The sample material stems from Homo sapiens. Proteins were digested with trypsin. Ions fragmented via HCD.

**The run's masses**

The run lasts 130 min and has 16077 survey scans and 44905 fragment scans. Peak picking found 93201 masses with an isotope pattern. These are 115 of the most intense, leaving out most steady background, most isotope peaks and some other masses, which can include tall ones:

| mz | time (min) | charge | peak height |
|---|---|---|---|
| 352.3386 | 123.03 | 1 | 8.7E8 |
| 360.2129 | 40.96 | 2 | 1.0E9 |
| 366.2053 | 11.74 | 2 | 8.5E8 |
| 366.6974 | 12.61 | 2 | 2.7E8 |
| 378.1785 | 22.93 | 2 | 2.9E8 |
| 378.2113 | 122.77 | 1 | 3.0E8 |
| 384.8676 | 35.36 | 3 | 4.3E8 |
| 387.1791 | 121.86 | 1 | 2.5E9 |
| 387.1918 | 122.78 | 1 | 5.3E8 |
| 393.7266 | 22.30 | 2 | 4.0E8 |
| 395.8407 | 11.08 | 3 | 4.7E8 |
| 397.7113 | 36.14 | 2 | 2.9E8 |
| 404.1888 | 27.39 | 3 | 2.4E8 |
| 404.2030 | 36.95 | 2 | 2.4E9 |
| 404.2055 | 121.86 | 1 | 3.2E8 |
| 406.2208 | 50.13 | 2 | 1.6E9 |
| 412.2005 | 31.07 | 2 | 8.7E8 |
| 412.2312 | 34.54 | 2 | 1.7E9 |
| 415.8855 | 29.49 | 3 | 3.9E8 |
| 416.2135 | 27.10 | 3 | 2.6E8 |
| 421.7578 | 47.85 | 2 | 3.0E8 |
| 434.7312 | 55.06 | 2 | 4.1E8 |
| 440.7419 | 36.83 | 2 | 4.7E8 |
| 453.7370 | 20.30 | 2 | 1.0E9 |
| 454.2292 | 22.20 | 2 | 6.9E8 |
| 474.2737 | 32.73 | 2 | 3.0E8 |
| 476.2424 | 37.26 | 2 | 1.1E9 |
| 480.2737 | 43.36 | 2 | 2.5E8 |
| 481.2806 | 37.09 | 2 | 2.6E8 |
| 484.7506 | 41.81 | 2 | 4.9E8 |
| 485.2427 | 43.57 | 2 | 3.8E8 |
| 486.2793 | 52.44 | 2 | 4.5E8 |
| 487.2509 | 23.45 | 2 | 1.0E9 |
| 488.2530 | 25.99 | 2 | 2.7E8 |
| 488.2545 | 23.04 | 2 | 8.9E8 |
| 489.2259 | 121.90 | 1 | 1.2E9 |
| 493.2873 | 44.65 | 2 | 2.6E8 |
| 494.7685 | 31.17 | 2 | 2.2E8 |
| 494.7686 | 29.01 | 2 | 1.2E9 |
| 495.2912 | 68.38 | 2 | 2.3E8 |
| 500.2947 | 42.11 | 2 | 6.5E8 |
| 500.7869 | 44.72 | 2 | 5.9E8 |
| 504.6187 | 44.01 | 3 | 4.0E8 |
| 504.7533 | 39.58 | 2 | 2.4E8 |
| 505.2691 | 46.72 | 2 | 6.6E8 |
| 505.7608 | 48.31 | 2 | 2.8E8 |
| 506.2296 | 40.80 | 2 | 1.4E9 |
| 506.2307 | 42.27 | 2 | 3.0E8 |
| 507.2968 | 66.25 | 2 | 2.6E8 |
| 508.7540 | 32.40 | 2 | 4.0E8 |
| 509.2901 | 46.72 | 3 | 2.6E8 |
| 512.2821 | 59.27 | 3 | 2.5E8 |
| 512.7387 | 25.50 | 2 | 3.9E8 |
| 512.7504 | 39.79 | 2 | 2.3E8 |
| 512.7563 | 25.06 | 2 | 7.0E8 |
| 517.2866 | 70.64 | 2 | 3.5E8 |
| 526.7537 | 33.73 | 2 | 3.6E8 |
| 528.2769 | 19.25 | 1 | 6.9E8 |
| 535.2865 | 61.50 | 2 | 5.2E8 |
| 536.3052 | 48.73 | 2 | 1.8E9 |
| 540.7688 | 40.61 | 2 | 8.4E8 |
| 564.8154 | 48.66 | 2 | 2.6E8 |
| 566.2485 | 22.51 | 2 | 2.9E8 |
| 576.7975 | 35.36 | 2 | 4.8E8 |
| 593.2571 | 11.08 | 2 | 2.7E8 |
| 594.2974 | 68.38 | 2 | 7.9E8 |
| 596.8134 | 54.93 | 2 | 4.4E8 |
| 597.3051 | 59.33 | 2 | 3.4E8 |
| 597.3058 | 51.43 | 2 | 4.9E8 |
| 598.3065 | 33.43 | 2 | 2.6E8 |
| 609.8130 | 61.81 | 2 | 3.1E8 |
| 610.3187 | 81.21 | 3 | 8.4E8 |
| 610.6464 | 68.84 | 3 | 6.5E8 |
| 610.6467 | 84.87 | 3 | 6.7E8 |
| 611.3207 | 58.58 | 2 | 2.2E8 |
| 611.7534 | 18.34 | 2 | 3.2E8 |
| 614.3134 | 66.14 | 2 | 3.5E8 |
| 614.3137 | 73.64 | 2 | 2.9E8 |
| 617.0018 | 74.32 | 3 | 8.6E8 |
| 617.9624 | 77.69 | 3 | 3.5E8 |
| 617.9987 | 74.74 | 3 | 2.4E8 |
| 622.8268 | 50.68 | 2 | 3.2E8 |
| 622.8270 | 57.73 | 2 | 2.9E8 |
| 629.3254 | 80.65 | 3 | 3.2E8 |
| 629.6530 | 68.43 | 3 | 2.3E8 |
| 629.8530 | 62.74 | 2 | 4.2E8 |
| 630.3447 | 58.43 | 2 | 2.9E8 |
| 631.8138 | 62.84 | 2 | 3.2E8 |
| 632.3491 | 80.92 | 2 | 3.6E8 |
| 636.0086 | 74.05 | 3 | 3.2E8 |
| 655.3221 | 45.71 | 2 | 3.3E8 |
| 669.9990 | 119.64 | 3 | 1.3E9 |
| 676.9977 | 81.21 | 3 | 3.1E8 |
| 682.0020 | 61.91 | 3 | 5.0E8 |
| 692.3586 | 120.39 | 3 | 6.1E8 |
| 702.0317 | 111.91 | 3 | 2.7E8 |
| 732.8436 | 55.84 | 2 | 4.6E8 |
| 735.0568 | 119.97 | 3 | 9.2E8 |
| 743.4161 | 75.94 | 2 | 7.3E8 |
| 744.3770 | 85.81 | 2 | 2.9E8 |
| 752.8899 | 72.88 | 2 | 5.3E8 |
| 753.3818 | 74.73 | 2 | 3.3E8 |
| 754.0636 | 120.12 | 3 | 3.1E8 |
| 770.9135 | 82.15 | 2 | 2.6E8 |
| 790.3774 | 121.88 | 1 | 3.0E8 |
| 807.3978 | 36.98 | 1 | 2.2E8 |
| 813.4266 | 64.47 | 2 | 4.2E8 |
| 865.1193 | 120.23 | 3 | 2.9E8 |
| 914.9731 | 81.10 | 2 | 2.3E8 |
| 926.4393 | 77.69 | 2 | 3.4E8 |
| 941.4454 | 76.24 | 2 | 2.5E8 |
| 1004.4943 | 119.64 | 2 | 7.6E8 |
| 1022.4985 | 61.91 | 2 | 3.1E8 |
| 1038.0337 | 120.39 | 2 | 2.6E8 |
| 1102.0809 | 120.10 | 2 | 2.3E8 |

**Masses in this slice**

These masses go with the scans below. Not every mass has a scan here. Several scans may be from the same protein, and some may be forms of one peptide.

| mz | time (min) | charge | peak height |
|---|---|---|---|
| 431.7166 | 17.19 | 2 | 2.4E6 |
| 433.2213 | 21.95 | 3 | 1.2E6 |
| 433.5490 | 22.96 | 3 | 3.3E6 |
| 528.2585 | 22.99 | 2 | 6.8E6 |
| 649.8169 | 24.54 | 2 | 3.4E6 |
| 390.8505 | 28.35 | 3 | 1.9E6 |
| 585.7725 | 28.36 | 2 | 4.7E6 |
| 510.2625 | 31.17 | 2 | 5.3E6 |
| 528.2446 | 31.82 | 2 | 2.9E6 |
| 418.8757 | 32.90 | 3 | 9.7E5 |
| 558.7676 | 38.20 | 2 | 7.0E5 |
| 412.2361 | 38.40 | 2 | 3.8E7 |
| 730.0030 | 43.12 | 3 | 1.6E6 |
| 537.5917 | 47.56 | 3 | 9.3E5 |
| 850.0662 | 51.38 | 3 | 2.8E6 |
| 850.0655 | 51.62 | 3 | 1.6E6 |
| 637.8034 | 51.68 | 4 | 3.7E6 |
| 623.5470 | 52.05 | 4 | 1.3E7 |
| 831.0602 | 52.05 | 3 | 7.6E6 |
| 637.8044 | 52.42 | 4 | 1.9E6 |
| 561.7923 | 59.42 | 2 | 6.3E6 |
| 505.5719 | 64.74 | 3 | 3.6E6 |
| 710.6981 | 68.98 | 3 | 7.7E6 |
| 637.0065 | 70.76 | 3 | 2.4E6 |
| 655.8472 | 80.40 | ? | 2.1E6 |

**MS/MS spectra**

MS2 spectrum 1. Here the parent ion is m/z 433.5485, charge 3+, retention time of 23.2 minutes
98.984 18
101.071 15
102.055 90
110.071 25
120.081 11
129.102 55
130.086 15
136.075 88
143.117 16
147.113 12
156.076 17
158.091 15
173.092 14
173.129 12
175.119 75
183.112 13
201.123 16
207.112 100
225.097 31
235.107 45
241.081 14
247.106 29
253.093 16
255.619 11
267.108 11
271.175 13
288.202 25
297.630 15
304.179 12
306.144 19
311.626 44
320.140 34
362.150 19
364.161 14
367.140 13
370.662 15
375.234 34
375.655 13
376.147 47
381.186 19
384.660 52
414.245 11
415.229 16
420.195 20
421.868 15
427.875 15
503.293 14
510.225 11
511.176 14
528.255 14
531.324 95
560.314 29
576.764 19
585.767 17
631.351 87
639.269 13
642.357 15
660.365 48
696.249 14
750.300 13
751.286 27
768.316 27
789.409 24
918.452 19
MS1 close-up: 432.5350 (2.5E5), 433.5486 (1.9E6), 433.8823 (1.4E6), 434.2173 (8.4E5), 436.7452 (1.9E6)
Likeliest peptide: KN[+0.9840]HEEEVGSLR
Estimated confidence: very high, 98%
Fragment ions:
immonium E: 102.055
immonium H: 110.071
y1-NH3: 158.091
internal-SL-CO: 173.129
y1: 175.119
internal-SL-H2O: 183.112
internal-SL: 201.123
internal-N[+0.9840]H-CO: 225.097
b4-NH3 2+: 247.106
internal-N[+0.9840]H: 253.093
b4 2+: 255.619
internal-HE: 267.108
y2-NH3: 271.175
y2: 288.202
b5-NH3 2+: 311.626
b5 2+: 320.140
b3-NH3: 364.161
y3: 375.234
b6-H2O 2+: 375.655
b6-NH3 2+: 376.147
b3: 381.186
b6 2+: 384.660
y4-H2O: 414.245
y4-NH3: 415.229
parent-NH3 3+: 427.875
b4: 510.225
internal-N[+0.9840]HEE: 511.176
y9 2+: 528.255
y5: 531.324
y10-H2O 2+: 576.764
y10 2+: 585.767
b5: 639.269
y6-H2O: 642.357
y6: 660.365
b6-H2O: 750.300
b6-NH3: 751.286
b6: 768.316
y7: 789.409
y8: 918.452

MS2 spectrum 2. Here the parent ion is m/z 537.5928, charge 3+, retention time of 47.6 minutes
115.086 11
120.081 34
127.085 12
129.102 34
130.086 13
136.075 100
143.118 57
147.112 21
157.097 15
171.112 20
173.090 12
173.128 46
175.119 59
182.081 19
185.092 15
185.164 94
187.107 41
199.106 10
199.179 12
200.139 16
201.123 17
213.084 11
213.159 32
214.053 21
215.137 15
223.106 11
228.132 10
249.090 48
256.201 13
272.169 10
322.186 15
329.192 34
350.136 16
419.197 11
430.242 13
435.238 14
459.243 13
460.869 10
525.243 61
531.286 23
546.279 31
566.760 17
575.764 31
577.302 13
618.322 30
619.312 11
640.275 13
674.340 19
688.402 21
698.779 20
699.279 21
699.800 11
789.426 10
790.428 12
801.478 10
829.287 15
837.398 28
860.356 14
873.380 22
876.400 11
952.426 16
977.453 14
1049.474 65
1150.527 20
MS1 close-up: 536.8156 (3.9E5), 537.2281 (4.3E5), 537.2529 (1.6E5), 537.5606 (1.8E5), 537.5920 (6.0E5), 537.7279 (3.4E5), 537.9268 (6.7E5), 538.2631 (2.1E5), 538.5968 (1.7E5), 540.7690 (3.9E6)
Likeliest peptide: VLTM[+15.9949]TPDYQSHFR
Estimated confidence: very high, 99%
Fragment ions:
immonium F: 120.081
immonium Y: 136.075
internal-TP-CO: 171.112
y1: 175.119
internal-PD-CO: 185.092
a2: 185.164
internal-TP: 199.106
internal-PD: 213.084
b2: 213.159
internal-LT: 215.137
internal-TM[+15.9949]: 249.090
y2: 322.186
internal-TM[+15.9949]T: 350.136
y6 2+: 419.197
y3: 459.243
y8 2+: 525.243
y4: 546.279
y9-H2O 2+: 566.760
y9 2+: 575.764
y10-H2O 2+: 640.275
y5: 674.340
y11 2+: 699.800
y6: 837.398
y7: 952.426
y8: 1049.474
y9: 1150.527

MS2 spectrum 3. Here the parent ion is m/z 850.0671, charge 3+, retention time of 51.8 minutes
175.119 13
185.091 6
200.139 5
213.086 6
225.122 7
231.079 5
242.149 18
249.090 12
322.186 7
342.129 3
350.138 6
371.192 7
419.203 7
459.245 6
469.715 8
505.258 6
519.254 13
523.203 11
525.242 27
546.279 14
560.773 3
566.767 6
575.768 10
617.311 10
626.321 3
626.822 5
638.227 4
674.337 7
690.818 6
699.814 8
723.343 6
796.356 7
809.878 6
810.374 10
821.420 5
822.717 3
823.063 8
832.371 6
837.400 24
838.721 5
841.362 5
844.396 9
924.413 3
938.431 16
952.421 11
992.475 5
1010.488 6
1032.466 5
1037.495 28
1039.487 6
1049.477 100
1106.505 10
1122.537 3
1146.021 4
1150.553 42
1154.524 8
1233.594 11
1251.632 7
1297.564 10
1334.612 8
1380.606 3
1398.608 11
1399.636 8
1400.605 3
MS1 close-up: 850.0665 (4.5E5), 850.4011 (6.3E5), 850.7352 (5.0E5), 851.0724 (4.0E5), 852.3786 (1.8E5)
Against scan 2, this peptide measures about 937.42 Da heavier. Recurring here: scan 2's y5, y6, y6 2+, y7, y8, y8 2+, y9 2+ and y11 2+.
Likeliest peptide: IQEASH[+57.0215]SQVLTM[+15.9949]TPDYQSHFR
Estimated confidence: moderate, 75%
Fragment ions:
y1: 175.119
internal-PD-CO: 185.091
internal-PD: 213.086
b2-NH3: 225.122
internal-TM[+15.9949]-H2O: 231.079
b2: 242.149
internal-TM[+15.9949]: 249.090
y2: 322.186
internal-TM[+15.9949]T: 350.138
b3: 371.192
y6 2+: 419.203
y3: 459.245
b8 2+: 469.715
b9 2+: 519.254
y8 2+: 525.242
y4: 546.279
y9-H2O 2+: 566.767
y9 2+: 575.768
b11-H2O 2+: 617.311
b11 2+: 626.321
y5: 674.337
y11 2+: 699.814
b6: 723.343
b7: 810.374
y6: 837.400
parent-NH3 3+: 844.396
b8: 938.431
y7: 952.421
b9: 1037.495
y8: 1049.477
b11: 1251.632
y10: 1297.564
y11-CH4SO: 1334.612
y11-H2O: 1380.606
y11: 1398.608

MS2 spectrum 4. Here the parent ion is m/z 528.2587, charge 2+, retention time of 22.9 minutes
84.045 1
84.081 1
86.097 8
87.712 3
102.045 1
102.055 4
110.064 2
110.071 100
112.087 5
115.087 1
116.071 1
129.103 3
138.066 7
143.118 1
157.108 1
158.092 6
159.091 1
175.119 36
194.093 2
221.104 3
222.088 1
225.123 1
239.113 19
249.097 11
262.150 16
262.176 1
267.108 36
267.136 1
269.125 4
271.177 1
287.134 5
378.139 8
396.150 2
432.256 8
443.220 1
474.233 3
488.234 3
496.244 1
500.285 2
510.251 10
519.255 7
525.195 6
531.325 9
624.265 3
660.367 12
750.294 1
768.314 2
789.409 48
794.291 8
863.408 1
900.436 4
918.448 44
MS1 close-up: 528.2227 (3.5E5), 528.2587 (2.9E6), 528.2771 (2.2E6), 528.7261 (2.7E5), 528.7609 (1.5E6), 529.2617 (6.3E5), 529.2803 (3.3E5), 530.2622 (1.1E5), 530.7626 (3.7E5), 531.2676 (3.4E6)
Relative to scan 1, the neutral mass is about 243.12 Da lighter. The two peak together, so the shorter may have broken off the longer in the ion source. Recurring here: scan 1's y1, y5, y6, y7 and y8. Shifted by that mass: that scan's b4 to 267.108 (b2 here), b5 to 396.150 (b3 here), b6 to 525.195 (b4 here).
Likeliest peptide: HEEEVGSLR
Estimated confidence: very high, 99%
Fragment ions:
immonium E-H2O: 84.045
immonium L/I: 86.097
immonium E: 102.055
immonium H: 110.071
immonium R-NH3: 112.087
y1-H2O: 157.108
y1-NH3: 158.092
y1: 175.119
a2: 239.113
b2-H2O: 249.097
b2: 267.108
y2-NH3: 271.177
b3-H2O: 378.139
b3: 396.150
y4: 432.256
parent-H2O 2+: 519.255
b4: 525.195
y5: 531.325
b5: 624.265
y6: 660.367
b7: 768.314
y7: 789.409
y8-H2O: 900.436
y8: 918.448

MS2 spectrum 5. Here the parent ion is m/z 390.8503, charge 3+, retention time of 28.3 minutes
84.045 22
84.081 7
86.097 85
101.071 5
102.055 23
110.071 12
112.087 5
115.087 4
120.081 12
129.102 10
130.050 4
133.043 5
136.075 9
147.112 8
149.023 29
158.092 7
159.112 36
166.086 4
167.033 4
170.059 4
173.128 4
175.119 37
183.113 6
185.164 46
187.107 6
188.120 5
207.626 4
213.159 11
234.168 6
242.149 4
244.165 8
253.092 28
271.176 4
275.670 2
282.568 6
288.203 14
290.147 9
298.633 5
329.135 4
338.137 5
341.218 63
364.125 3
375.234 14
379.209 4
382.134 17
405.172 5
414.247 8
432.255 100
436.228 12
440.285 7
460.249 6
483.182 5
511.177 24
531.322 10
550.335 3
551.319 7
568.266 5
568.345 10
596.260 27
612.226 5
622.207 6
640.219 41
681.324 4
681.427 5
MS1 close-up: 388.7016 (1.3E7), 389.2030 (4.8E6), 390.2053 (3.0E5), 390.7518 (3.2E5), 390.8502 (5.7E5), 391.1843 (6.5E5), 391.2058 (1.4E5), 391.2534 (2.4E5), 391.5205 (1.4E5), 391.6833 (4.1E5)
Against scan 1, the neutral mass is about 128.09 Da lighter. The peaks in common include scan 1's y1, y2, y3 and y5. Moved by the same mass: that scan's b3 to 253.092 (b2 here), b4 to 382.134 (b3 here), b5 to 511.177 (b4 here), b6 to 640.219 (b5 here).
Likeliest peptide: N[+0.9840]HEEEVGSLR
Estimated confidence: very high, 99%
Fragment ions:
immonium E-H2O: 84.045
immonium L/I: 86.097
immonium E: 102.055
immonium H: 110.071
immonium R-NH3: 112.087
y1-NH3: 158.092
y1: 175.119
y3 2+: 188.120
y4-H2O 2+: 207.626
b2: 253.092
y2-NH3: 271.176
y2: 288.203
b3-H2O: 364.125
y3: 375.234
b3: 382.134
y4-H2O: 414.247
y4: 432.255
a4: 483.182
b4: 511.177
y5: 531.322
a5: 612.226
b5-H2O: 622.207
b5: 640.219

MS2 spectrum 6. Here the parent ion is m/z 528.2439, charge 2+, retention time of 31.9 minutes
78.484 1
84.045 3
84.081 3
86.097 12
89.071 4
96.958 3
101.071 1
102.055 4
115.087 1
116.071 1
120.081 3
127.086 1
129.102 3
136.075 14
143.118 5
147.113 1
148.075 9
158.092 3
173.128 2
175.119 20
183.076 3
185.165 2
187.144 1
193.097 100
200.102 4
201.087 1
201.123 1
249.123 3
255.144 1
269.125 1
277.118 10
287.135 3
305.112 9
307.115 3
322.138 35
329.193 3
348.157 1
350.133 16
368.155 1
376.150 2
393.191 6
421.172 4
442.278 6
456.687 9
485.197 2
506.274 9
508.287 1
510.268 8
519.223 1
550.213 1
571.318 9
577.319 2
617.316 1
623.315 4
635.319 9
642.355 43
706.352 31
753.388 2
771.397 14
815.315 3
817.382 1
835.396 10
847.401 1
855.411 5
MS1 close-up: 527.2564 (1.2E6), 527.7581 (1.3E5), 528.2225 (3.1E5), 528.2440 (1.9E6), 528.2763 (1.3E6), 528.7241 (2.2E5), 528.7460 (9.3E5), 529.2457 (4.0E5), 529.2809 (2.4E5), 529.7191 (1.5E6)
Likeliest peptide: [+57.0215]-YEAELAM[+15.9949]R
Estimated confidence: high, 90%
Fragment ions:
immonium E-H2O: 84.045
immonium L/I: 86.097
immonium E: 102.055
immonium Y: 136.075
y1-NH3: 158.092
y1: 175.119
internal-EA-H2O: 183.076
a1: 193.097
internal-EA: 201.087
a2: 322.138
y3-CH4SO: 329.193
b2: 350.133
y3: 393.191
b3: 421.172
y4-CH4SO: 442.278
y4: 506.274
b4: 550.213
y5-CH4SO: 571.318
y5: 635.319
y6-CH4SO: 642.355
y6: 706.352
y7-CH4SO: 771.397
y7-H2O: 817.382
y7: 835.396

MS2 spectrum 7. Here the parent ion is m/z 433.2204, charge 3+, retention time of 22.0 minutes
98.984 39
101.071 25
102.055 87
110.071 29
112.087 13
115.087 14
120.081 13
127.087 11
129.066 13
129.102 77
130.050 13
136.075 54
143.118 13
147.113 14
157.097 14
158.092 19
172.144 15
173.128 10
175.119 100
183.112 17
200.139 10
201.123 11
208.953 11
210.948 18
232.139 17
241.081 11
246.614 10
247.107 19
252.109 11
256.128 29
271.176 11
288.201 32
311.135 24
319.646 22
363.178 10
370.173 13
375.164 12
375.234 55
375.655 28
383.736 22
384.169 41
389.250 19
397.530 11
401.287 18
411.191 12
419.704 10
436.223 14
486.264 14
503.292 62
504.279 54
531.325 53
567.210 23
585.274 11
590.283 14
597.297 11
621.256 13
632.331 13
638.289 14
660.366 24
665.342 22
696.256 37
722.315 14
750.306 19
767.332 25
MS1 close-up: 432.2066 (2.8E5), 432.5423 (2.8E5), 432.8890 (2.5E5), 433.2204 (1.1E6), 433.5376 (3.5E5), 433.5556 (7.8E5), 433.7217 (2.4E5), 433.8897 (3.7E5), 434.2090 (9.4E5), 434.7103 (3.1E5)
Relative to scan 1, this peptide measures about 0.98 Da lighter. The peaks in common include scan 1's y1, y2, y3, y5 and y6. Shifted by that mass, divided by the ion's charge: scan 1's b5 to 638.289, b5 2+ to 319.646, b6 to 767.332, b6 2+ to 384.169, y10 2+ to 585.274.
Likeliest peptide: KNHEEEVGSLR
Estimated confidence: very high, 99%
Fragment ions:
immonium E: 102.055
immonium H: 110.071
immonium R-NH3: 112.087
y1-NH3: 158.092
y1: 175.119
b4-NH3 2+: 246.614
y2-NH3: 271.176
y2: 288.201
b5-NH3 2+: 311.135
b5 2+: 319.646
b3-NH3: 363.178
b6-H2O 2+: 375.164
y3: 375.234
b6-NH3 2+: 375.655
b6 2+: 384.169
y5: 531.325
y10 2+: 585.274
b5-NH3: 621.256
b5: 638.289
y6: 660.366
b6-NH3: 750.306
b6: 767.332

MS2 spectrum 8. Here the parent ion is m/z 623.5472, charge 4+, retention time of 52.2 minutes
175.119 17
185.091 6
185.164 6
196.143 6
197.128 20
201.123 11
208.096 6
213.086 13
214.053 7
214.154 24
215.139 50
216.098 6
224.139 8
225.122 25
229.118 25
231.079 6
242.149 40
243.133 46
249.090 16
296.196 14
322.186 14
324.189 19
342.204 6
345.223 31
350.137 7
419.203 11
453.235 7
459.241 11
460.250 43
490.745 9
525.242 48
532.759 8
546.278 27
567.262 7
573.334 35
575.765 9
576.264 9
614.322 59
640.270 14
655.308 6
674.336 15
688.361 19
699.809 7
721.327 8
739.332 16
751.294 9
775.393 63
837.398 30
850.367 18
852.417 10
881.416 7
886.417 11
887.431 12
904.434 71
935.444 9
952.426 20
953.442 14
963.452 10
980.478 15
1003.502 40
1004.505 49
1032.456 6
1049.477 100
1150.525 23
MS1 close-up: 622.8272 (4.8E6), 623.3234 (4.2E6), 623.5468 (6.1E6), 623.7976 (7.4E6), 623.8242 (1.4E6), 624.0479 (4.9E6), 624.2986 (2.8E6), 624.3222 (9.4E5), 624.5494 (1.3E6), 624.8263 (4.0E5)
Relative to scan 2, the neutral mass is about 880.40 Da heavier. Recurring here: that scan's y6, y6 2+, y7, y8, y8 2+, y9, y9 2+ and y11 2+.
Likeliest peptide: IQEASHSQVLTM[+15.9949]TPDYQSHFR
Estimated confidence: very high, 99%
Fragment ions:
y1: 175.119
internal-PD-CO: 185.091
internal-LT-H2O: 197.128
internal-PD: 213.086
a2: 214.154
internal-LT: 215.139
internal-SQ: 216.098
b2-H2O: 224.139
b2-NH3: 225.122
internal-TM[+15.9949]-H2O: 231.079
b2: 242.149
internal-TM[+15.9949]: 249.090
y2: 322.186
internal-TM[+15.9949]T: 350.137
y6 2+: 419.203
y3: 459.241
b9 2+: 490.745
y8 2+: 525.242
y4: 546.278
y9 2+: 575.765
y9 2+ M+1: 576.264
y5: 674.336
y11 2+: 699.809
y6: 837.398
b8: 881.416
y7: 952.426
b9-NH3: 963.452
b9: 980.478
y8-NH3: 1032.456
y8: 1049.477
y9: 1150.525

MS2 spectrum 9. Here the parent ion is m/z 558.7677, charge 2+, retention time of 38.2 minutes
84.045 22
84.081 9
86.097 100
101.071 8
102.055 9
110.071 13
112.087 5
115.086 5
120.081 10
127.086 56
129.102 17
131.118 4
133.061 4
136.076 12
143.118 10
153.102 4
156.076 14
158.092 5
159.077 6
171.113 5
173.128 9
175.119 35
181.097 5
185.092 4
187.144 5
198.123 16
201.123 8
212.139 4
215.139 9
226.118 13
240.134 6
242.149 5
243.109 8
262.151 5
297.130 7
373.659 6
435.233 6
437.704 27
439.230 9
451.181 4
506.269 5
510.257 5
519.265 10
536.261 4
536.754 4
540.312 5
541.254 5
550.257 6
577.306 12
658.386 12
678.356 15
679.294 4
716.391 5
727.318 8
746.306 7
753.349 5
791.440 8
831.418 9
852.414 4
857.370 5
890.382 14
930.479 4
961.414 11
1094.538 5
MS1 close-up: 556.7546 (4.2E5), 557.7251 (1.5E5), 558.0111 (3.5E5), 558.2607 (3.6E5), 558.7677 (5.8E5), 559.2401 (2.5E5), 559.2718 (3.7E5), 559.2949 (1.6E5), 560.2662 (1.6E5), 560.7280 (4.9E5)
Likeliest peptide: LEGEINTYR and a sodium ion in place of a proton (+21.982 Da), position not fixed by the fragments
Estimated confidence: high, 90%
Fragment ions:
immonium E-H2O: 84.045
immonium L/I: 86.097
immonium E: 102.055
immonium R-NH3: 112.087
immonium Y: 136.076
y1-NH3: 158.092
y1: 175.119
a2: 215.139
y7 2+: 437.704
y3: 439.230
b4: 451.181
parent-NH3 2+: 550.257
y7-NH3: 857.370

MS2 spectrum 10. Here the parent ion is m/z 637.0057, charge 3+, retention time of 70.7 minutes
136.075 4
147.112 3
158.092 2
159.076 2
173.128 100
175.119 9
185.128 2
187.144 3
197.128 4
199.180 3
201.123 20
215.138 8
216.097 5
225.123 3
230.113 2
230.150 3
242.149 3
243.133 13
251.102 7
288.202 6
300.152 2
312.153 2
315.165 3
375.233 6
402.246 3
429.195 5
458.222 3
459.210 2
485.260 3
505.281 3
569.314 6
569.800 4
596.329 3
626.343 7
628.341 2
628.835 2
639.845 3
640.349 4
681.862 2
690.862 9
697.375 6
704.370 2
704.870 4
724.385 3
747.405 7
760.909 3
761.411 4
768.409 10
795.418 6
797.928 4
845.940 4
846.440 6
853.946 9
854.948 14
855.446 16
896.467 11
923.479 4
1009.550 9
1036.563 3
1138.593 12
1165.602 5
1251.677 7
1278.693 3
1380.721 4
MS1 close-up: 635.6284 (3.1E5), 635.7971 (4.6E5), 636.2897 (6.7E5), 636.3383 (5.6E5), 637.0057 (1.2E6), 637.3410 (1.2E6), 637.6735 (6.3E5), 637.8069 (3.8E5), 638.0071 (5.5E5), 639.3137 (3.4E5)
Likeliest peptide: TVNTLEIELQAQH[+57.0215]SLR
Estimated confidence: high, 90%
Fragment ions:
y1-NH3: 158.092
a2: 173.128
y1: 175.119
internal-TL-CO: 187.144
internal-TL-H2O: 197.128
b2: 201.123
internal-TL: 215.138
internal-NT: 216.097
internal-LE-H2O: 225.123
internal-LQ: 242.149
internal-LE: 243.133
y2: 288.202
b3: 315.165
y3: 375.233
internal-NTLE: 458.222
internal-LEIE: 485.260
y8 2+: 505.281
y4: 569.314
y9 2+: 569.800
y10 2+: 626.343
y11-H2O 2+: 681.862
y11 2+: 690.862
y5: 697.375
y12 2+: 747.405
y6: 768.409
y13 2+: 797.928
y14-H2O 2+: 845.940
y14-NH3 2+: 846.440
y14 2+: 854.948
y14 2+ M+1: 855.446
y7: 896.467
y8: 1009.550
y9: 1138.593
y10: 1251.677
y11: 1380.721

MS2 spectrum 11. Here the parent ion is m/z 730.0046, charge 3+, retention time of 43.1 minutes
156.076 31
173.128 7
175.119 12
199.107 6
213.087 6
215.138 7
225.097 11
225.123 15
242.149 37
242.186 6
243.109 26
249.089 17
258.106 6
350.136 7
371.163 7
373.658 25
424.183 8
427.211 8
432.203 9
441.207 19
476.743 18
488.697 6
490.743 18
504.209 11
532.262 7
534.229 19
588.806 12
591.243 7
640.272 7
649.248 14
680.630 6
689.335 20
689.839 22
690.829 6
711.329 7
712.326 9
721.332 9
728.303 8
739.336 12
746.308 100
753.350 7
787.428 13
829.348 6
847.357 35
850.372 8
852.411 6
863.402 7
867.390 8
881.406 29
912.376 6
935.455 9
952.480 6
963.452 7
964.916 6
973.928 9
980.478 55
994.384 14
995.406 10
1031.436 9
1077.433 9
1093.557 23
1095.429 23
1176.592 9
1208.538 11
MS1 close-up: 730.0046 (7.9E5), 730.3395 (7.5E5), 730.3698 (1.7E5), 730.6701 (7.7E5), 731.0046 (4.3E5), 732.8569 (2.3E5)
Relative to scan 8, this peptide measures about 303.17 Da lighter. Recurring here: that scan's b2, b8, b9 and b9 2+. Shifted by that mass: scan 8's y3 to 156.076 (y1 here), y4 to 243.109 (y2 here), y5 to 371.163 (y3 here), y6 to 534.229 (y4 here), y7 to 649.248 (y5 here).
Likeliest peptide: IQEASHSQVLTM[+15.9949]TPDYQSH
Estimated confidence: very high, 99%
Fragment ions:
y1: 156.076
internal-TP: 199.107
internal-PD: 213.087
internal-LT: 215.138
y2-H2O: 225.097
b2-NH3: 225.123
b2: 242.149
y2: 243.109
internal-TM[+15.9949]: 249.089
internal-QE: 258.106
internal-TM[+15.9949]T: 350.136
y3: 371.163
y6 2+: 373.658
y7 2+: 424.183
b8-H2O 2+: 432.203
b8 2+: 441.207
y8-H2O 2+: 488.697
b9 2+: 490.743
internal-PDYQ: 504.209
y4: 534.229
b11-H2O 2+: 588.806
internal-PDYQS: 591.243
y5: 649.248
y6-H2O: 728.303
y6: 746.308
b7: 753.350
y7-H2O: 829.348
y7: 847.357
b8-H2O: 863.402
b8: 881.406
a9: 952.480
b9-NH3: 963.452
y17-H2O 2+: 964.916
y17 2+: 973.928
b9: 980.478
y8: 994.384
y9-CH4SO: 1031.436
y9-H2O: 1077.433
b10: 1093.557
y9: 1095.429
b11-H2O: 1176.592

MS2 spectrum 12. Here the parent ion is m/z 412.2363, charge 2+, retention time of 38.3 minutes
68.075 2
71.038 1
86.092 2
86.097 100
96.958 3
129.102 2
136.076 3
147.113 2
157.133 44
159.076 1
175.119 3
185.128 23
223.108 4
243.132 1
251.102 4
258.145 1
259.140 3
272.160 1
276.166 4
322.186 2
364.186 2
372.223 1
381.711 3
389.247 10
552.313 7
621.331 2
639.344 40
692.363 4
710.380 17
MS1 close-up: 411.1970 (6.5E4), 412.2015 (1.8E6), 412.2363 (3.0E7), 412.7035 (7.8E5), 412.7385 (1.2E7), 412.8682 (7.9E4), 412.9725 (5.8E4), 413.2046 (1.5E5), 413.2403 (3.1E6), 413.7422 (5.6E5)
Likeliest peptide: LASYLTR
Estimated confidence: very high, 99%
Fragment ions:
immonium L/I: 86.097
immonium Y: 136.076
a2: 157.133
internal-AS: 159.076
y1: 175.119
b2: 185.128
internal-SY-CO: 223.108
internal-SY: 251.102
y2-NH3: 259.140
b3: 272.160
y2: 276.166
internal-SYL: 364.186
y3-NH3: 372.223
y3: 389.247
y4: 552.313
y5-H2O: 621.331
y5: 639.344
y6: 710.380

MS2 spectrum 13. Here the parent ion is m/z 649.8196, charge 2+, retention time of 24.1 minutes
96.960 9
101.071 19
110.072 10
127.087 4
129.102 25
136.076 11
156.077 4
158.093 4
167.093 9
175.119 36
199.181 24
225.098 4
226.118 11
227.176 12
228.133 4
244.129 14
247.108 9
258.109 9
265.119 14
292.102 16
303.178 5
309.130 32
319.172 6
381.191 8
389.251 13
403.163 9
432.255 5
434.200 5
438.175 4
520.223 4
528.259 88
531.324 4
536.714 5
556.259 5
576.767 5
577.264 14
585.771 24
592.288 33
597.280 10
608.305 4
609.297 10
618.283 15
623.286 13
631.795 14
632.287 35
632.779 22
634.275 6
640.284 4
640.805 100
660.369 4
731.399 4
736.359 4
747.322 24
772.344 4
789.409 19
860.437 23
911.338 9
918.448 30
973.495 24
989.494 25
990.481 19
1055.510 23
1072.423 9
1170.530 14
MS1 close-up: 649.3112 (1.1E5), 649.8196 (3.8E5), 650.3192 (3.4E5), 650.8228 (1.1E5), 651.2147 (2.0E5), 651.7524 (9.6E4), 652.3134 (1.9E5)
The same neutral mass as scan 1, at another charge. The peaks in common include that scan's b3, y1, y5, y6, y7, y8, y9 2+ and y10 2+.
Likeliest peptide: KN[+0.9840]HEEEVGSLR
Estimated confidence: very high, 99%
Fragment ions:
immonium H: 110.072
y1-NH3: 158.093
y1: 175.119
b2-H2O: 226.118
b2: 244.129
b3: 381.191
y4: 432.255
b7 2+: 434.200
y9 2+: 528.259
y5: 531.324
y10-H2O 2+: 576.767
y10-NH3 2+: 577.264
y10 2+: 585.771
y6: 660.369
y7: 789.409
y8: 918.448
y9: 1055.510
y10: 1170.530

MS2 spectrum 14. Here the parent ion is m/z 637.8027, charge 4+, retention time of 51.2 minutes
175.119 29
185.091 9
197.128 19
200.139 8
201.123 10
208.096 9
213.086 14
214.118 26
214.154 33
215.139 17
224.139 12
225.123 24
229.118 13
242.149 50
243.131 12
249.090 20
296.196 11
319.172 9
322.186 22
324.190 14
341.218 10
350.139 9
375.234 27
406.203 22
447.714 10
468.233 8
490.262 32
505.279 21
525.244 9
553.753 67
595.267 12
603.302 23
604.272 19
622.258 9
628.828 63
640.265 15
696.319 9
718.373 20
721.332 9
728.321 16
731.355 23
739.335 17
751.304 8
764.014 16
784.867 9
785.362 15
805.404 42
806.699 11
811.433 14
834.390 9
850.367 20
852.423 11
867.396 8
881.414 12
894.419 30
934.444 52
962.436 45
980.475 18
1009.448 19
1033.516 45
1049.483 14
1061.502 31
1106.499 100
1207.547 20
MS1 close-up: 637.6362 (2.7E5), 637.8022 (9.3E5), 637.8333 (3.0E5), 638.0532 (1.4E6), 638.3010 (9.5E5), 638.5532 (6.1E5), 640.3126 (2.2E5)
Compared with scan 8, the neutral mass is about 57.02 Da heavier. The peaks in common include that scan's b2, b8, b9, y1 and y2. Moved by the same mass, divided by the ion's charge: that scan's y4 to 603.302, y5 to 731.355, y6 to 894.419, y6 2+ to 447.714, y7 to 1009.448.
Likeliest peptide: IQEASHSQVLTM[+15.9949]TPDYQSH[+57.0215]FR
Estimated confidence: moderate, 75%
Fragment ions:
y1: 175.119
internal-PD-CO: 185.091
internal-LT-H2O: 197.128
internal-PD: 213.086
a2: 214.154
internal-LT: 215.139
b2-H2O: 224.139
b2-NH3: 225.123
b2: 242.149
internal-TM[+15.9949]: 249.090
y2: 322.186
internal-QVL: 341.218
internal-TM[+15.9949]T: 350.139
y6 2+: 447.714
y8 2+: 553.753
y9-H2O 2+: 595.267
y4: 603.302
y9 2+: 604.272
y11-CH4SO 2+: 696.319
y11 2+: 728.321
y5: 731.355
y12 2+: 784.867
y12 2+ M+1: 785.362
y13 2+: 834.390
b8: 881.414
y6: 894.419
b9: 980.475
y7: 1009.448
y8: 1106.499
y9: 1207.547

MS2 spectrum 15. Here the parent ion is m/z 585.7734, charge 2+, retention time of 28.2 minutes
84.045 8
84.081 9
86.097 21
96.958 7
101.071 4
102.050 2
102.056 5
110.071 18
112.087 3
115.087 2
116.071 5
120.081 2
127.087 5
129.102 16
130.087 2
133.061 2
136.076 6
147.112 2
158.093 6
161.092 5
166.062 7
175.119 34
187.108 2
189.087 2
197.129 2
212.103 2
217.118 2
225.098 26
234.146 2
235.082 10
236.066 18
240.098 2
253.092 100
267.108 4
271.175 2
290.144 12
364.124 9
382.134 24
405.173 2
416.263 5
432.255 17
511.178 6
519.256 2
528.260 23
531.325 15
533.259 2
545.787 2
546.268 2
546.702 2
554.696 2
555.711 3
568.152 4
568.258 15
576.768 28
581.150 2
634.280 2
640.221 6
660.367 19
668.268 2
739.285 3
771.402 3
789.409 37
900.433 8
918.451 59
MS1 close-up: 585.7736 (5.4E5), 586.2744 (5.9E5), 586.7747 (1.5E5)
The same neutral mass as scan 5, in a different charge state and at about the same time. Shared peaks include scan 5's b2, b3, b4, b5, y1, y4 and y5.
Likeliest peptide: N[+0.9840]HEEEVGSLR
Estimated confidence: very high, 99%
Fragment ions:
immonium E-H2O: 84.045
immonium L/I: 86.097
immonium E: 102.056
immonium H: 110.071
immonium R-NH3: 112.087
y1-NH3: 158.093
y1: 175.119
a2: 225.098
b2-H2O: 235.082
b2-NH3: 236.066
b2: 253.092
internal-HE: 267.108
y2-NH3: 271.175
b3-H2O: 364.124
b3: 382.134
y4: 432.255
b4: 511.178
y9-H2O 2+: 519.256
y9 2+: 528.260
y5: 531.325
parent-H2O 2+: 576.768
b5: 640.221
y6: 660.367
b6: 739.285
y7-H2O: 771.402
y7: 789.409
y8-H2O: 900.433
y8: 918.451

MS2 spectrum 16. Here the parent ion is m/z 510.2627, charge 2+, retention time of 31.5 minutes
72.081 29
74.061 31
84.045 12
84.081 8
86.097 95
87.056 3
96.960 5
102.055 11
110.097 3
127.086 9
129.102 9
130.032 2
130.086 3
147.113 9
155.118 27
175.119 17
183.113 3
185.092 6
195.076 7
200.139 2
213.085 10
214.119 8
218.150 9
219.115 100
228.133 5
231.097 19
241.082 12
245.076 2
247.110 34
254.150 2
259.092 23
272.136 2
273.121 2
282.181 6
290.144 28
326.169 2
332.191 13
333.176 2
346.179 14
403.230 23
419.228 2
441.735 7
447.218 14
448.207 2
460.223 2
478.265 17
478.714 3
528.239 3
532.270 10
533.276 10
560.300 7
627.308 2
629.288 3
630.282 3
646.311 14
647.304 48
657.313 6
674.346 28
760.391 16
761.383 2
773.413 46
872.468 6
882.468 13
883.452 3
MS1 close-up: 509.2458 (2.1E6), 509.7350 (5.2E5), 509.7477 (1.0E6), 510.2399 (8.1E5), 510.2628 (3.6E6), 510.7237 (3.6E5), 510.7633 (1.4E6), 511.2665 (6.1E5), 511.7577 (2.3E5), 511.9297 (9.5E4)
Likeliest peptide: M[+15.9949]VVNIDNAK
Estimated confidence: very high, 99%
Fragment ions:
immonium V: 72.081
immonium K-NH3: 84.081
immonium L/I: 86.097
immonium N: 87.056
y1-H2O: 129.102
y1-NH3: 130.086
y1: 147.113
b2-CH4SO: 183.113
y2-H2O: 200.139
internal-VN: 214.119
y2: 218.150
a2: 219.115
internal-NI: 228.133
b2: 247.110
b3-CH4SO: 282.181
y3: 332.191
b3: 346.179
y4: 447.218
b4: 460.223
parent-CH4SO 2+: 478.265
y5: 560.300
y6-NH3: 657.313
y6: 674.346
y7: 773.413

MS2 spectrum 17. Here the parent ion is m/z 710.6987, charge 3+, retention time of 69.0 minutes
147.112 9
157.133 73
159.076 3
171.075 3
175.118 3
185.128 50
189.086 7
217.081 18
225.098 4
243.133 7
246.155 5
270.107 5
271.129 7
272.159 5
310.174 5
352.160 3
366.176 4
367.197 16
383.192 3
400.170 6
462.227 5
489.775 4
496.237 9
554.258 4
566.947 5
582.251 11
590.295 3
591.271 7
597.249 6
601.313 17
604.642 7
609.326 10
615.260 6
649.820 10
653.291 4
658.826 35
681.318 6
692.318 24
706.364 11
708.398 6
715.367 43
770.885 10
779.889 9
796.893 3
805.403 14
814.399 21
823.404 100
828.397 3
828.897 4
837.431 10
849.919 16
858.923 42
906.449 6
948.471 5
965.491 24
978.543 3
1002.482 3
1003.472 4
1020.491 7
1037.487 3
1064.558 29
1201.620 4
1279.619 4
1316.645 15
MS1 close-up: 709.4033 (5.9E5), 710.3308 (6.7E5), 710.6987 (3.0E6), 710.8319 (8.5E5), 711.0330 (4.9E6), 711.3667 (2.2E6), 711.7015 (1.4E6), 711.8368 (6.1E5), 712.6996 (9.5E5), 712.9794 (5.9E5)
Likeliest peptide: SGRLASELDHVQEVLEGYK
Estimated confidence: very high, 99%
Fragment ions:
y1: 147.112
internal-LA-CO: 157.133
internal-AS: 159.076
internal-LA: 185.128
internal-SE-CO: 189.086
internal-SE: 217.081
internal-EL: 243.133
internal-LAS: 272.159
y2: 310.174
internal-DHV: 352.160
internal-LDH: 366.176
y3: 367.197
y4: 496.237
y10 2+: 601.313
y5: 609.326
y11-H2O 2+: 649.820
y11 2+: 658.826
y12-H2O 2+: 706.364
y12 2+: 715.367
y13-H2O 2+: 770.885
y13 2+: 779.889
y14-H2O 2+: 814.399
y14 2+: 823.404
y7: 837.431
y15-H2O 2+: 849.919
y15 2+: 858.923
y8-NH3: 948.471
y8: 965.491
y9: 1064.558
y10: 1201.620
y11: 1316.645

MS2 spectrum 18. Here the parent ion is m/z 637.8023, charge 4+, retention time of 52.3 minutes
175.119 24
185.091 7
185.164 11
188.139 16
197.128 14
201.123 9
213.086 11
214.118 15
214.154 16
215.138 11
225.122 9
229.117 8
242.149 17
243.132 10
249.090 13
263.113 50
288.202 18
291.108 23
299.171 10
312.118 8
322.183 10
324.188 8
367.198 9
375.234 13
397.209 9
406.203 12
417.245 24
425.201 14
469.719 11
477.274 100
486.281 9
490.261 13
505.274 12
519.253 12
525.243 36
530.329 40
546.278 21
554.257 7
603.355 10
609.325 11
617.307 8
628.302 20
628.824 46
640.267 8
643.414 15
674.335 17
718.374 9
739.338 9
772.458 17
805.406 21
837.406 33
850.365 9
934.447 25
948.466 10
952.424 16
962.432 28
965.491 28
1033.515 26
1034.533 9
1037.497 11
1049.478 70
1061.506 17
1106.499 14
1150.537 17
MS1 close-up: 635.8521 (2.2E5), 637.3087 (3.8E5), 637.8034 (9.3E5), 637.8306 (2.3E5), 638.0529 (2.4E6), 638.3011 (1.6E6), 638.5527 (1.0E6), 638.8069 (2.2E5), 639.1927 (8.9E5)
Compared with scan 8, this peptide measures about 57.02 Da heavier. Recurring here: that scan's y1, y2, y4, y5, y6, y7, y8 and y8 2+. Moved by the same mass, divided by the ion's charge: scan 8's b9 to 1037.497, b9 2+ to 519.253.
Likeliest peptide: IQEASH[+57.0215]SQVLTM[+15.9949]TPDYQSHFR
Estimated confidence: low, 55%
Runners-up: IQE[+57.0215]ASHSQVLTM[+15.9949]TPDYQSHFR, very low, 10%
The peaks do not settle the modification site.
Fragment ions, taking the likeliest candidate:
y1: 175.119
a2: 214.154
b2-NH3: 225.122
b2: 242.149
y2: 322.183
b4-NH3: 425.201
b8 2+: 469.719
b9 2+: 519.253
y8 2+: 525.243
y4: 546.278
b11-H2O 2+: 617.307
y5: 674.335
y6: 837.406
y7: 952.424
b9: 1037.497
y8: 1049.478

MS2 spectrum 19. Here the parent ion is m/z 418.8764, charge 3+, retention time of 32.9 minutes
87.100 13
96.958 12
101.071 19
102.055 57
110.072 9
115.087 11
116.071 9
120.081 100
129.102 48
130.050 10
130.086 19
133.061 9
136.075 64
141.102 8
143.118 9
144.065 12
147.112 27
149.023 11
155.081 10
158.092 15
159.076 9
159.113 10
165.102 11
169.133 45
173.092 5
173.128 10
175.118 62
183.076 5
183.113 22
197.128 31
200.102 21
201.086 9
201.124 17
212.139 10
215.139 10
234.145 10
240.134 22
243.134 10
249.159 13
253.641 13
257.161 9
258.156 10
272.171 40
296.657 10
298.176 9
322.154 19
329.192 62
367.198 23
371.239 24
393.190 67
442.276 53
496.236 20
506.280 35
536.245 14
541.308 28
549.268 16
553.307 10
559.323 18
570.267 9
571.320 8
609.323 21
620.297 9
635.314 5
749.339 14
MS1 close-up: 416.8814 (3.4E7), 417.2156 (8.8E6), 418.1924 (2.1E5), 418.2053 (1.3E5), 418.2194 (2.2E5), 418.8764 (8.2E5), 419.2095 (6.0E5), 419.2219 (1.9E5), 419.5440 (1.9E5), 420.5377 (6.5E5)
Likeliest peptide: [+57.0215]-AKYEAELAM[+15.9949]R
Estimated confidence: very low, 35%
Runners-up: AK[+57.0215]YEAELAM[+15.9949]R, very low, 30%
The peaks do not settle the modification site.
Fragment ions, taking the likeliest candidate:
a1: 101.071
immonium E: 102.055
b2-H2O 2+: 120.081
immonium Y: 136.075
y1-NH3: 158.092
y1: 175.118
b2-NH3: 240.134
y4 2+: 253.641
b2: 257.161
y2-CH4SO: 258.156
y2: 322.154
y3-CH4SO: 329.192
y3: 393.190
y4-CH4SO: 442.276
y4: 506.280
b4: 549.268
y5-CH4SO: 571.320
b5: 620.297
y5: 635.314
b6: 749.339

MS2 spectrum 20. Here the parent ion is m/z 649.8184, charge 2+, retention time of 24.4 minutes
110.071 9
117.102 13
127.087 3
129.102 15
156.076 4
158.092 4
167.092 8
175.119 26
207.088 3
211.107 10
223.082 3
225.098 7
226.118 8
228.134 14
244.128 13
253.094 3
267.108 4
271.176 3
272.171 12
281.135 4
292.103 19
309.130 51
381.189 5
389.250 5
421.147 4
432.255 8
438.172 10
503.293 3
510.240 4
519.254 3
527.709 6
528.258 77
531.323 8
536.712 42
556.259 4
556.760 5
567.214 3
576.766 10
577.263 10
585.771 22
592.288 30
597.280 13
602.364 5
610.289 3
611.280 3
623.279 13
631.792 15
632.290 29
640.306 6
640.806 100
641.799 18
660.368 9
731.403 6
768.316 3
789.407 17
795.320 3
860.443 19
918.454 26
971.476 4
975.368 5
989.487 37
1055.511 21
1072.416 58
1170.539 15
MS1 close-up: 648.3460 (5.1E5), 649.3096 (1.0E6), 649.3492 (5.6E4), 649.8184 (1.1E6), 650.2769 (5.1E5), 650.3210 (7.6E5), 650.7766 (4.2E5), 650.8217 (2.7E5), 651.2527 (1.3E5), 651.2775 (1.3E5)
The same neutral mass as scan 1, in a different charge state. The peaks in common include scan 1's b6, y1, y5, y6, y7, y8, y9 2+ and y10 2+.
Likeliest peptide: KN[+0.9840]HEEEVGSLR
Estimated confidence: very high, 99%
Fragment ions:
immonium H: 110.071
y1-NH3: 158.092
y1: 175.119
internal-N[+0.9840]H-CO: 225.098
b2-H2O: 226.118
b2: 244.128
internal-N[+0.9840]H: 253.094
internal-HE: 267.108
y2-NH3: 271.176
b3: 381.189
y4: 432.255
y9-H2O 2+: 519.254
y9 2+: 528.258
y5: 531.323
y10-H2O 2+: 576.766
y10-NH3 2+: 577.263
y10 2+: 585.771
y6: 660.368
b6: 768.316
y7: 789.407
y8: 918.454
y9: 1055.511
y10: 1170.539

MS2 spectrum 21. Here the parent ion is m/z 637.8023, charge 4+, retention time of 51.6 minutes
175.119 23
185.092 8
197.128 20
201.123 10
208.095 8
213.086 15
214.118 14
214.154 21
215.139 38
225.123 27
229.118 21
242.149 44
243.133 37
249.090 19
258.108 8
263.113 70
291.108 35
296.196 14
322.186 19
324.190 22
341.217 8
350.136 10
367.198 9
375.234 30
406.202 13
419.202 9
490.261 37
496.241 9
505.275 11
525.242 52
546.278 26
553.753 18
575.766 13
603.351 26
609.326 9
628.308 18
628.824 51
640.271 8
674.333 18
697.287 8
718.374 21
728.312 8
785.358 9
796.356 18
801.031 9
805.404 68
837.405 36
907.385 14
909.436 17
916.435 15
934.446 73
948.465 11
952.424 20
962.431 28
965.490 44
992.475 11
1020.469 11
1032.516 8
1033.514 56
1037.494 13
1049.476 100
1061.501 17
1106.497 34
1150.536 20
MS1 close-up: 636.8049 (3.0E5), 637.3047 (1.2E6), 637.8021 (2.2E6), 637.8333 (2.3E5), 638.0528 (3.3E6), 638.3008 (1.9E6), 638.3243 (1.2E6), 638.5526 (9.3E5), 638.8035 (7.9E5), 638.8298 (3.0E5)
Against scan 8, the neutral mass is about 57.02 Da heavier. Recurring here: that scan's y4, y5, y6, y6 2+, y7, y8, y8 2+ and y9 2+. Shifted by that mass: that scan's b9 to 1037.494.
Likeliest peptide: IQEASH[+57.0215]SQVLTM[+15.9949]TPDYQSHFR
Estimated confidence: low, 55%
Runners-up: IQE[+57.0215]ASHSQVLTM[+15.9949]TPDYQSHFR, very low, 10%
The peaks do not settle the modification site.
Fragment ions, taking the likeliest candidate:
y1: 175.119
a2: 214.154
b2-NH3: 225.123
b2: 242.149
y2: 322.186
internal-QVL: 341.217
internal-TM[+15.9949]T: 350.136
y6 2+: 419.202
y8 2+: 525.242
y4: 546.278
y9 2+: 575.766
y5: 674.333
y6: 837.405
y7: 952.424
b9-NH3: 1020.469
b9: 1037.494
y8: 1049.476

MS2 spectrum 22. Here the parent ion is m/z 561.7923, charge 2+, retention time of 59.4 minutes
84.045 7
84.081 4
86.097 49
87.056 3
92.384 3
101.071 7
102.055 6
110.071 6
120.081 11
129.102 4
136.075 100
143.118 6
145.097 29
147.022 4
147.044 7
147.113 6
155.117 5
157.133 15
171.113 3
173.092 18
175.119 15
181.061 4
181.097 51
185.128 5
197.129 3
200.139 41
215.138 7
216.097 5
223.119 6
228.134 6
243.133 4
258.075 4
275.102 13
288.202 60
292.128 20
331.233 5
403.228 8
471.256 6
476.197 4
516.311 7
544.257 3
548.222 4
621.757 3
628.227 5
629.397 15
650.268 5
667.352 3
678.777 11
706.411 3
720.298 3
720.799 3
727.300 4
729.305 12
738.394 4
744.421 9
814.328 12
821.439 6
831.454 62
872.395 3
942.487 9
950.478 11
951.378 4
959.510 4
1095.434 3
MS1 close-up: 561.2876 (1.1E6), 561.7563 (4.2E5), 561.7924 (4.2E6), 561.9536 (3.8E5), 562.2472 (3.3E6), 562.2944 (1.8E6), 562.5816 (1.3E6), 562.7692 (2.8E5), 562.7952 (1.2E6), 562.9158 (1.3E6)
Likeliest peptide: YQSDIIDLR
Estimated confidence: very high, 99%
Fragment ions:
immonium Q-NH3: 84.045
immonium L/I: 86.097
immonium Q: 101.071
immonium Y: 136.075
y1: 175.119
internal-QS: 216.097
b2-NH3: 275.102
y2: 288.202
b2: 292.128
y3: 403.228
y8-H2O 2+: 471.256
y4: 516.311
y5: 629.397
y6: 744.421
y7: 831.454
y8-NH3: 942.487
y8: 959.510

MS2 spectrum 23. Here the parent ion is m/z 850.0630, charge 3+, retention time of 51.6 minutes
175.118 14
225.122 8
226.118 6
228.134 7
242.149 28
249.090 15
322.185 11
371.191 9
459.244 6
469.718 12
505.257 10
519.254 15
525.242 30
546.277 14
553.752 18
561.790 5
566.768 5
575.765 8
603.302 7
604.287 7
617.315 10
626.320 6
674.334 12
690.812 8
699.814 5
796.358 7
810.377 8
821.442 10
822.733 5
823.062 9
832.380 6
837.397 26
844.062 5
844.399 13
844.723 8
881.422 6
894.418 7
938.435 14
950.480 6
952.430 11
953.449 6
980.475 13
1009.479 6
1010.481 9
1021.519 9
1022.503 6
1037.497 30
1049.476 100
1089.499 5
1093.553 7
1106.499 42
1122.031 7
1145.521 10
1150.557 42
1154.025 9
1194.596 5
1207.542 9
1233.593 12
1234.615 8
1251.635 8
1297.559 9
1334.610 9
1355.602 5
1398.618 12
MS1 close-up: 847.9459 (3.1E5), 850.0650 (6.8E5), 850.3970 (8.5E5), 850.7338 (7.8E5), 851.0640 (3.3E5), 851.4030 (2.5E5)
Compared with scan 8, this peptide measures about 57.01 Da heavier. The peaks in common include that scan's y4, y5, y6, y7, y8, y8 2+, y9 2+ and y11 2+. Moved by the same mass, divided by the ion's charge: scan 8's b8 to 938.435, b9 to 1037.497, b9 2+ to 519.254.
Likeliest peptide: IQEASH[+57.0215]SQVLTM[+15.9949]TPDYQSHFR
Estimated confidence: moderate, 70%
Fragment ions:
y1: 175.118
b2-NH3: 225.122
internal-QV: 228.134
b2: 242.149
internal-TM[+15.9949]: 249.090
y2: 322.185
b3: 371.191
y3: 459.244
b8 2+: 469.718
b9 2+: 519.254
y8 2+: 525.242
y4: 546.277
y9-H2O 2+: 566.768
y9 2+: 575.765
b11-H2O 2+: 617.315
b11 2+: 626.320
y5: 674.334
y11-H2O 2+: 690.812
y11 2+: 699.814
b7: 810.377
y6: 837.397
parent-H2O 3+: 844.062
parent-NH3 3+: 844.399
b8: 938.435
y7: 952.430
y16 2+: 1010.481
b9: 1037.497
y8: 1049.476
y18 2+: 1089.499
y19-CH4SO 2+: 1122.031
y19-NH3 2+: 1145.521
y19 2+: 1154.025
b11-NH3: 1234.615
b11: 1251.635
y10: 1297.559
y11-CH4SO: 1334.610
y11: 1398.618

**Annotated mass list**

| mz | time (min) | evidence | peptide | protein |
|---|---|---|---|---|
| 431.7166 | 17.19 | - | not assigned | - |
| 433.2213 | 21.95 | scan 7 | KNHEEEVGSLR | KRT32 (or a close relative) |
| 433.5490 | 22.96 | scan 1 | KN[+0.9840]HEEEVGSLR | KRT32 (or a close relative) |
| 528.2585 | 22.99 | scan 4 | HEEEVGSLR | KRT32 (or a close relative) |
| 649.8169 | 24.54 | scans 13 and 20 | KN[+0.9840]HEEEVGSLR | KRT32 (or a close relative) |
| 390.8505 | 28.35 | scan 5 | N[+0.9840]HEEEVGSLR | KRT32 (or a close relative) |
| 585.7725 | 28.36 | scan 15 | N[+0.9840]HEEEVGSLR | KRT32 (or a close relative) |
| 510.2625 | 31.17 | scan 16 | M[+15.9949]VVNIDNAK | KRT32 (or a close relative) |
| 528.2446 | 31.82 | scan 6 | [+57.0215]-YEAELAM[+15.9949]R | KRT32 (or a close relative) |
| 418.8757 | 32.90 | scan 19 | [+57.0215]-AKYEAELAM[+15.9949]R (only a guess) | KRT32 (or a close relative), if the peptide is right |
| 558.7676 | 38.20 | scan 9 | LEGEINTYR with a sodium ion in place of a proton (+21.982 Da); the site is not settled | KRT32 (or a close relative) |
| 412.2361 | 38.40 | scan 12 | LASYLTR | KRT32 (or a close relative) |
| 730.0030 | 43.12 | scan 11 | IQEASHSQVLTM[+15.9949]TPDYQSH | KRT32 (or a close relative) |
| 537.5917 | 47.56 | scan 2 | VLTM[+15.9949]TPDYQSHFR | KRT32 (or a close relative) |
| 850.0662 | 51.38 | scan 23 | IQEASH[+57.0215]SQVLTM[+15.9949]TPDYQSHFR (uncertain) | KRT32 (or a close relative), if the peptide is right |
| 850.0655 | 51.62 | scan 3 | IQEASH[+57.0215]SQVLTM[+15.9949]TPDYQSHFR (uncertain) | KRT32 (or a close relative), if the peptide is right |
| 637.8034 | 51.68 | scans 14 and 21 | IQEASHSQVLTM[+15.9949]TPDYQSH[+57.0215]FR (uncertain) | KRT32 (or a close relative), if the peptide is right |
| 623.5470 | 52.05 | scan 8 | IQEASHSQVLTM[+15.9949]TPDYQSHFR | KRT32 (or a close relative) |
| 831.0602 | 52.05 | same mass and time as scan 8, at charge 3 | IQEASHSQVLTM[+15.9949]TPDYQSHFR | KRT32 (or a close relative) |
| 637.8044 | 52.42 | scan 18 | IQEASH[+57.0215]SQVLTM[+15.9949]TPDYQSHFR (uncertain) | KRT32 (or a close relative), if the peptide is right |
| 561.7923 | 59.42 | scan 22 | YQSDIIDLR | KRT32 (or a close relative) |
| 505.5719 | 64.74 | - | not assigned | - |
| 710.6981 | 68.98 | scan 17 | SGRLASELDHVQEVLEGYK | - |
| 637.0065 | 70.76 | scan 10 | TVNTLEIELQAQH[+57.0215]SLR | KRT32 (or a close relative) |
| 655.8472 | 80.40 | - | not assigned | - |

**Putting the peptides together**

- Scans 1, 2, 4, 5, 6, 7, 8, 9, 10, 11, 12, 13, 15, 16, 20 and 22: 12 peptides of Keratin, type I cuticular Ha2 (KRT32, Q14532). These scans cover residues 107-113, 128-148, 167-175, 185-192, 232-242, 308-316, 318-333 and 389-397 of its 448 residues. Scans 3, 14, 18, 19, 21 and 23 may belong here too.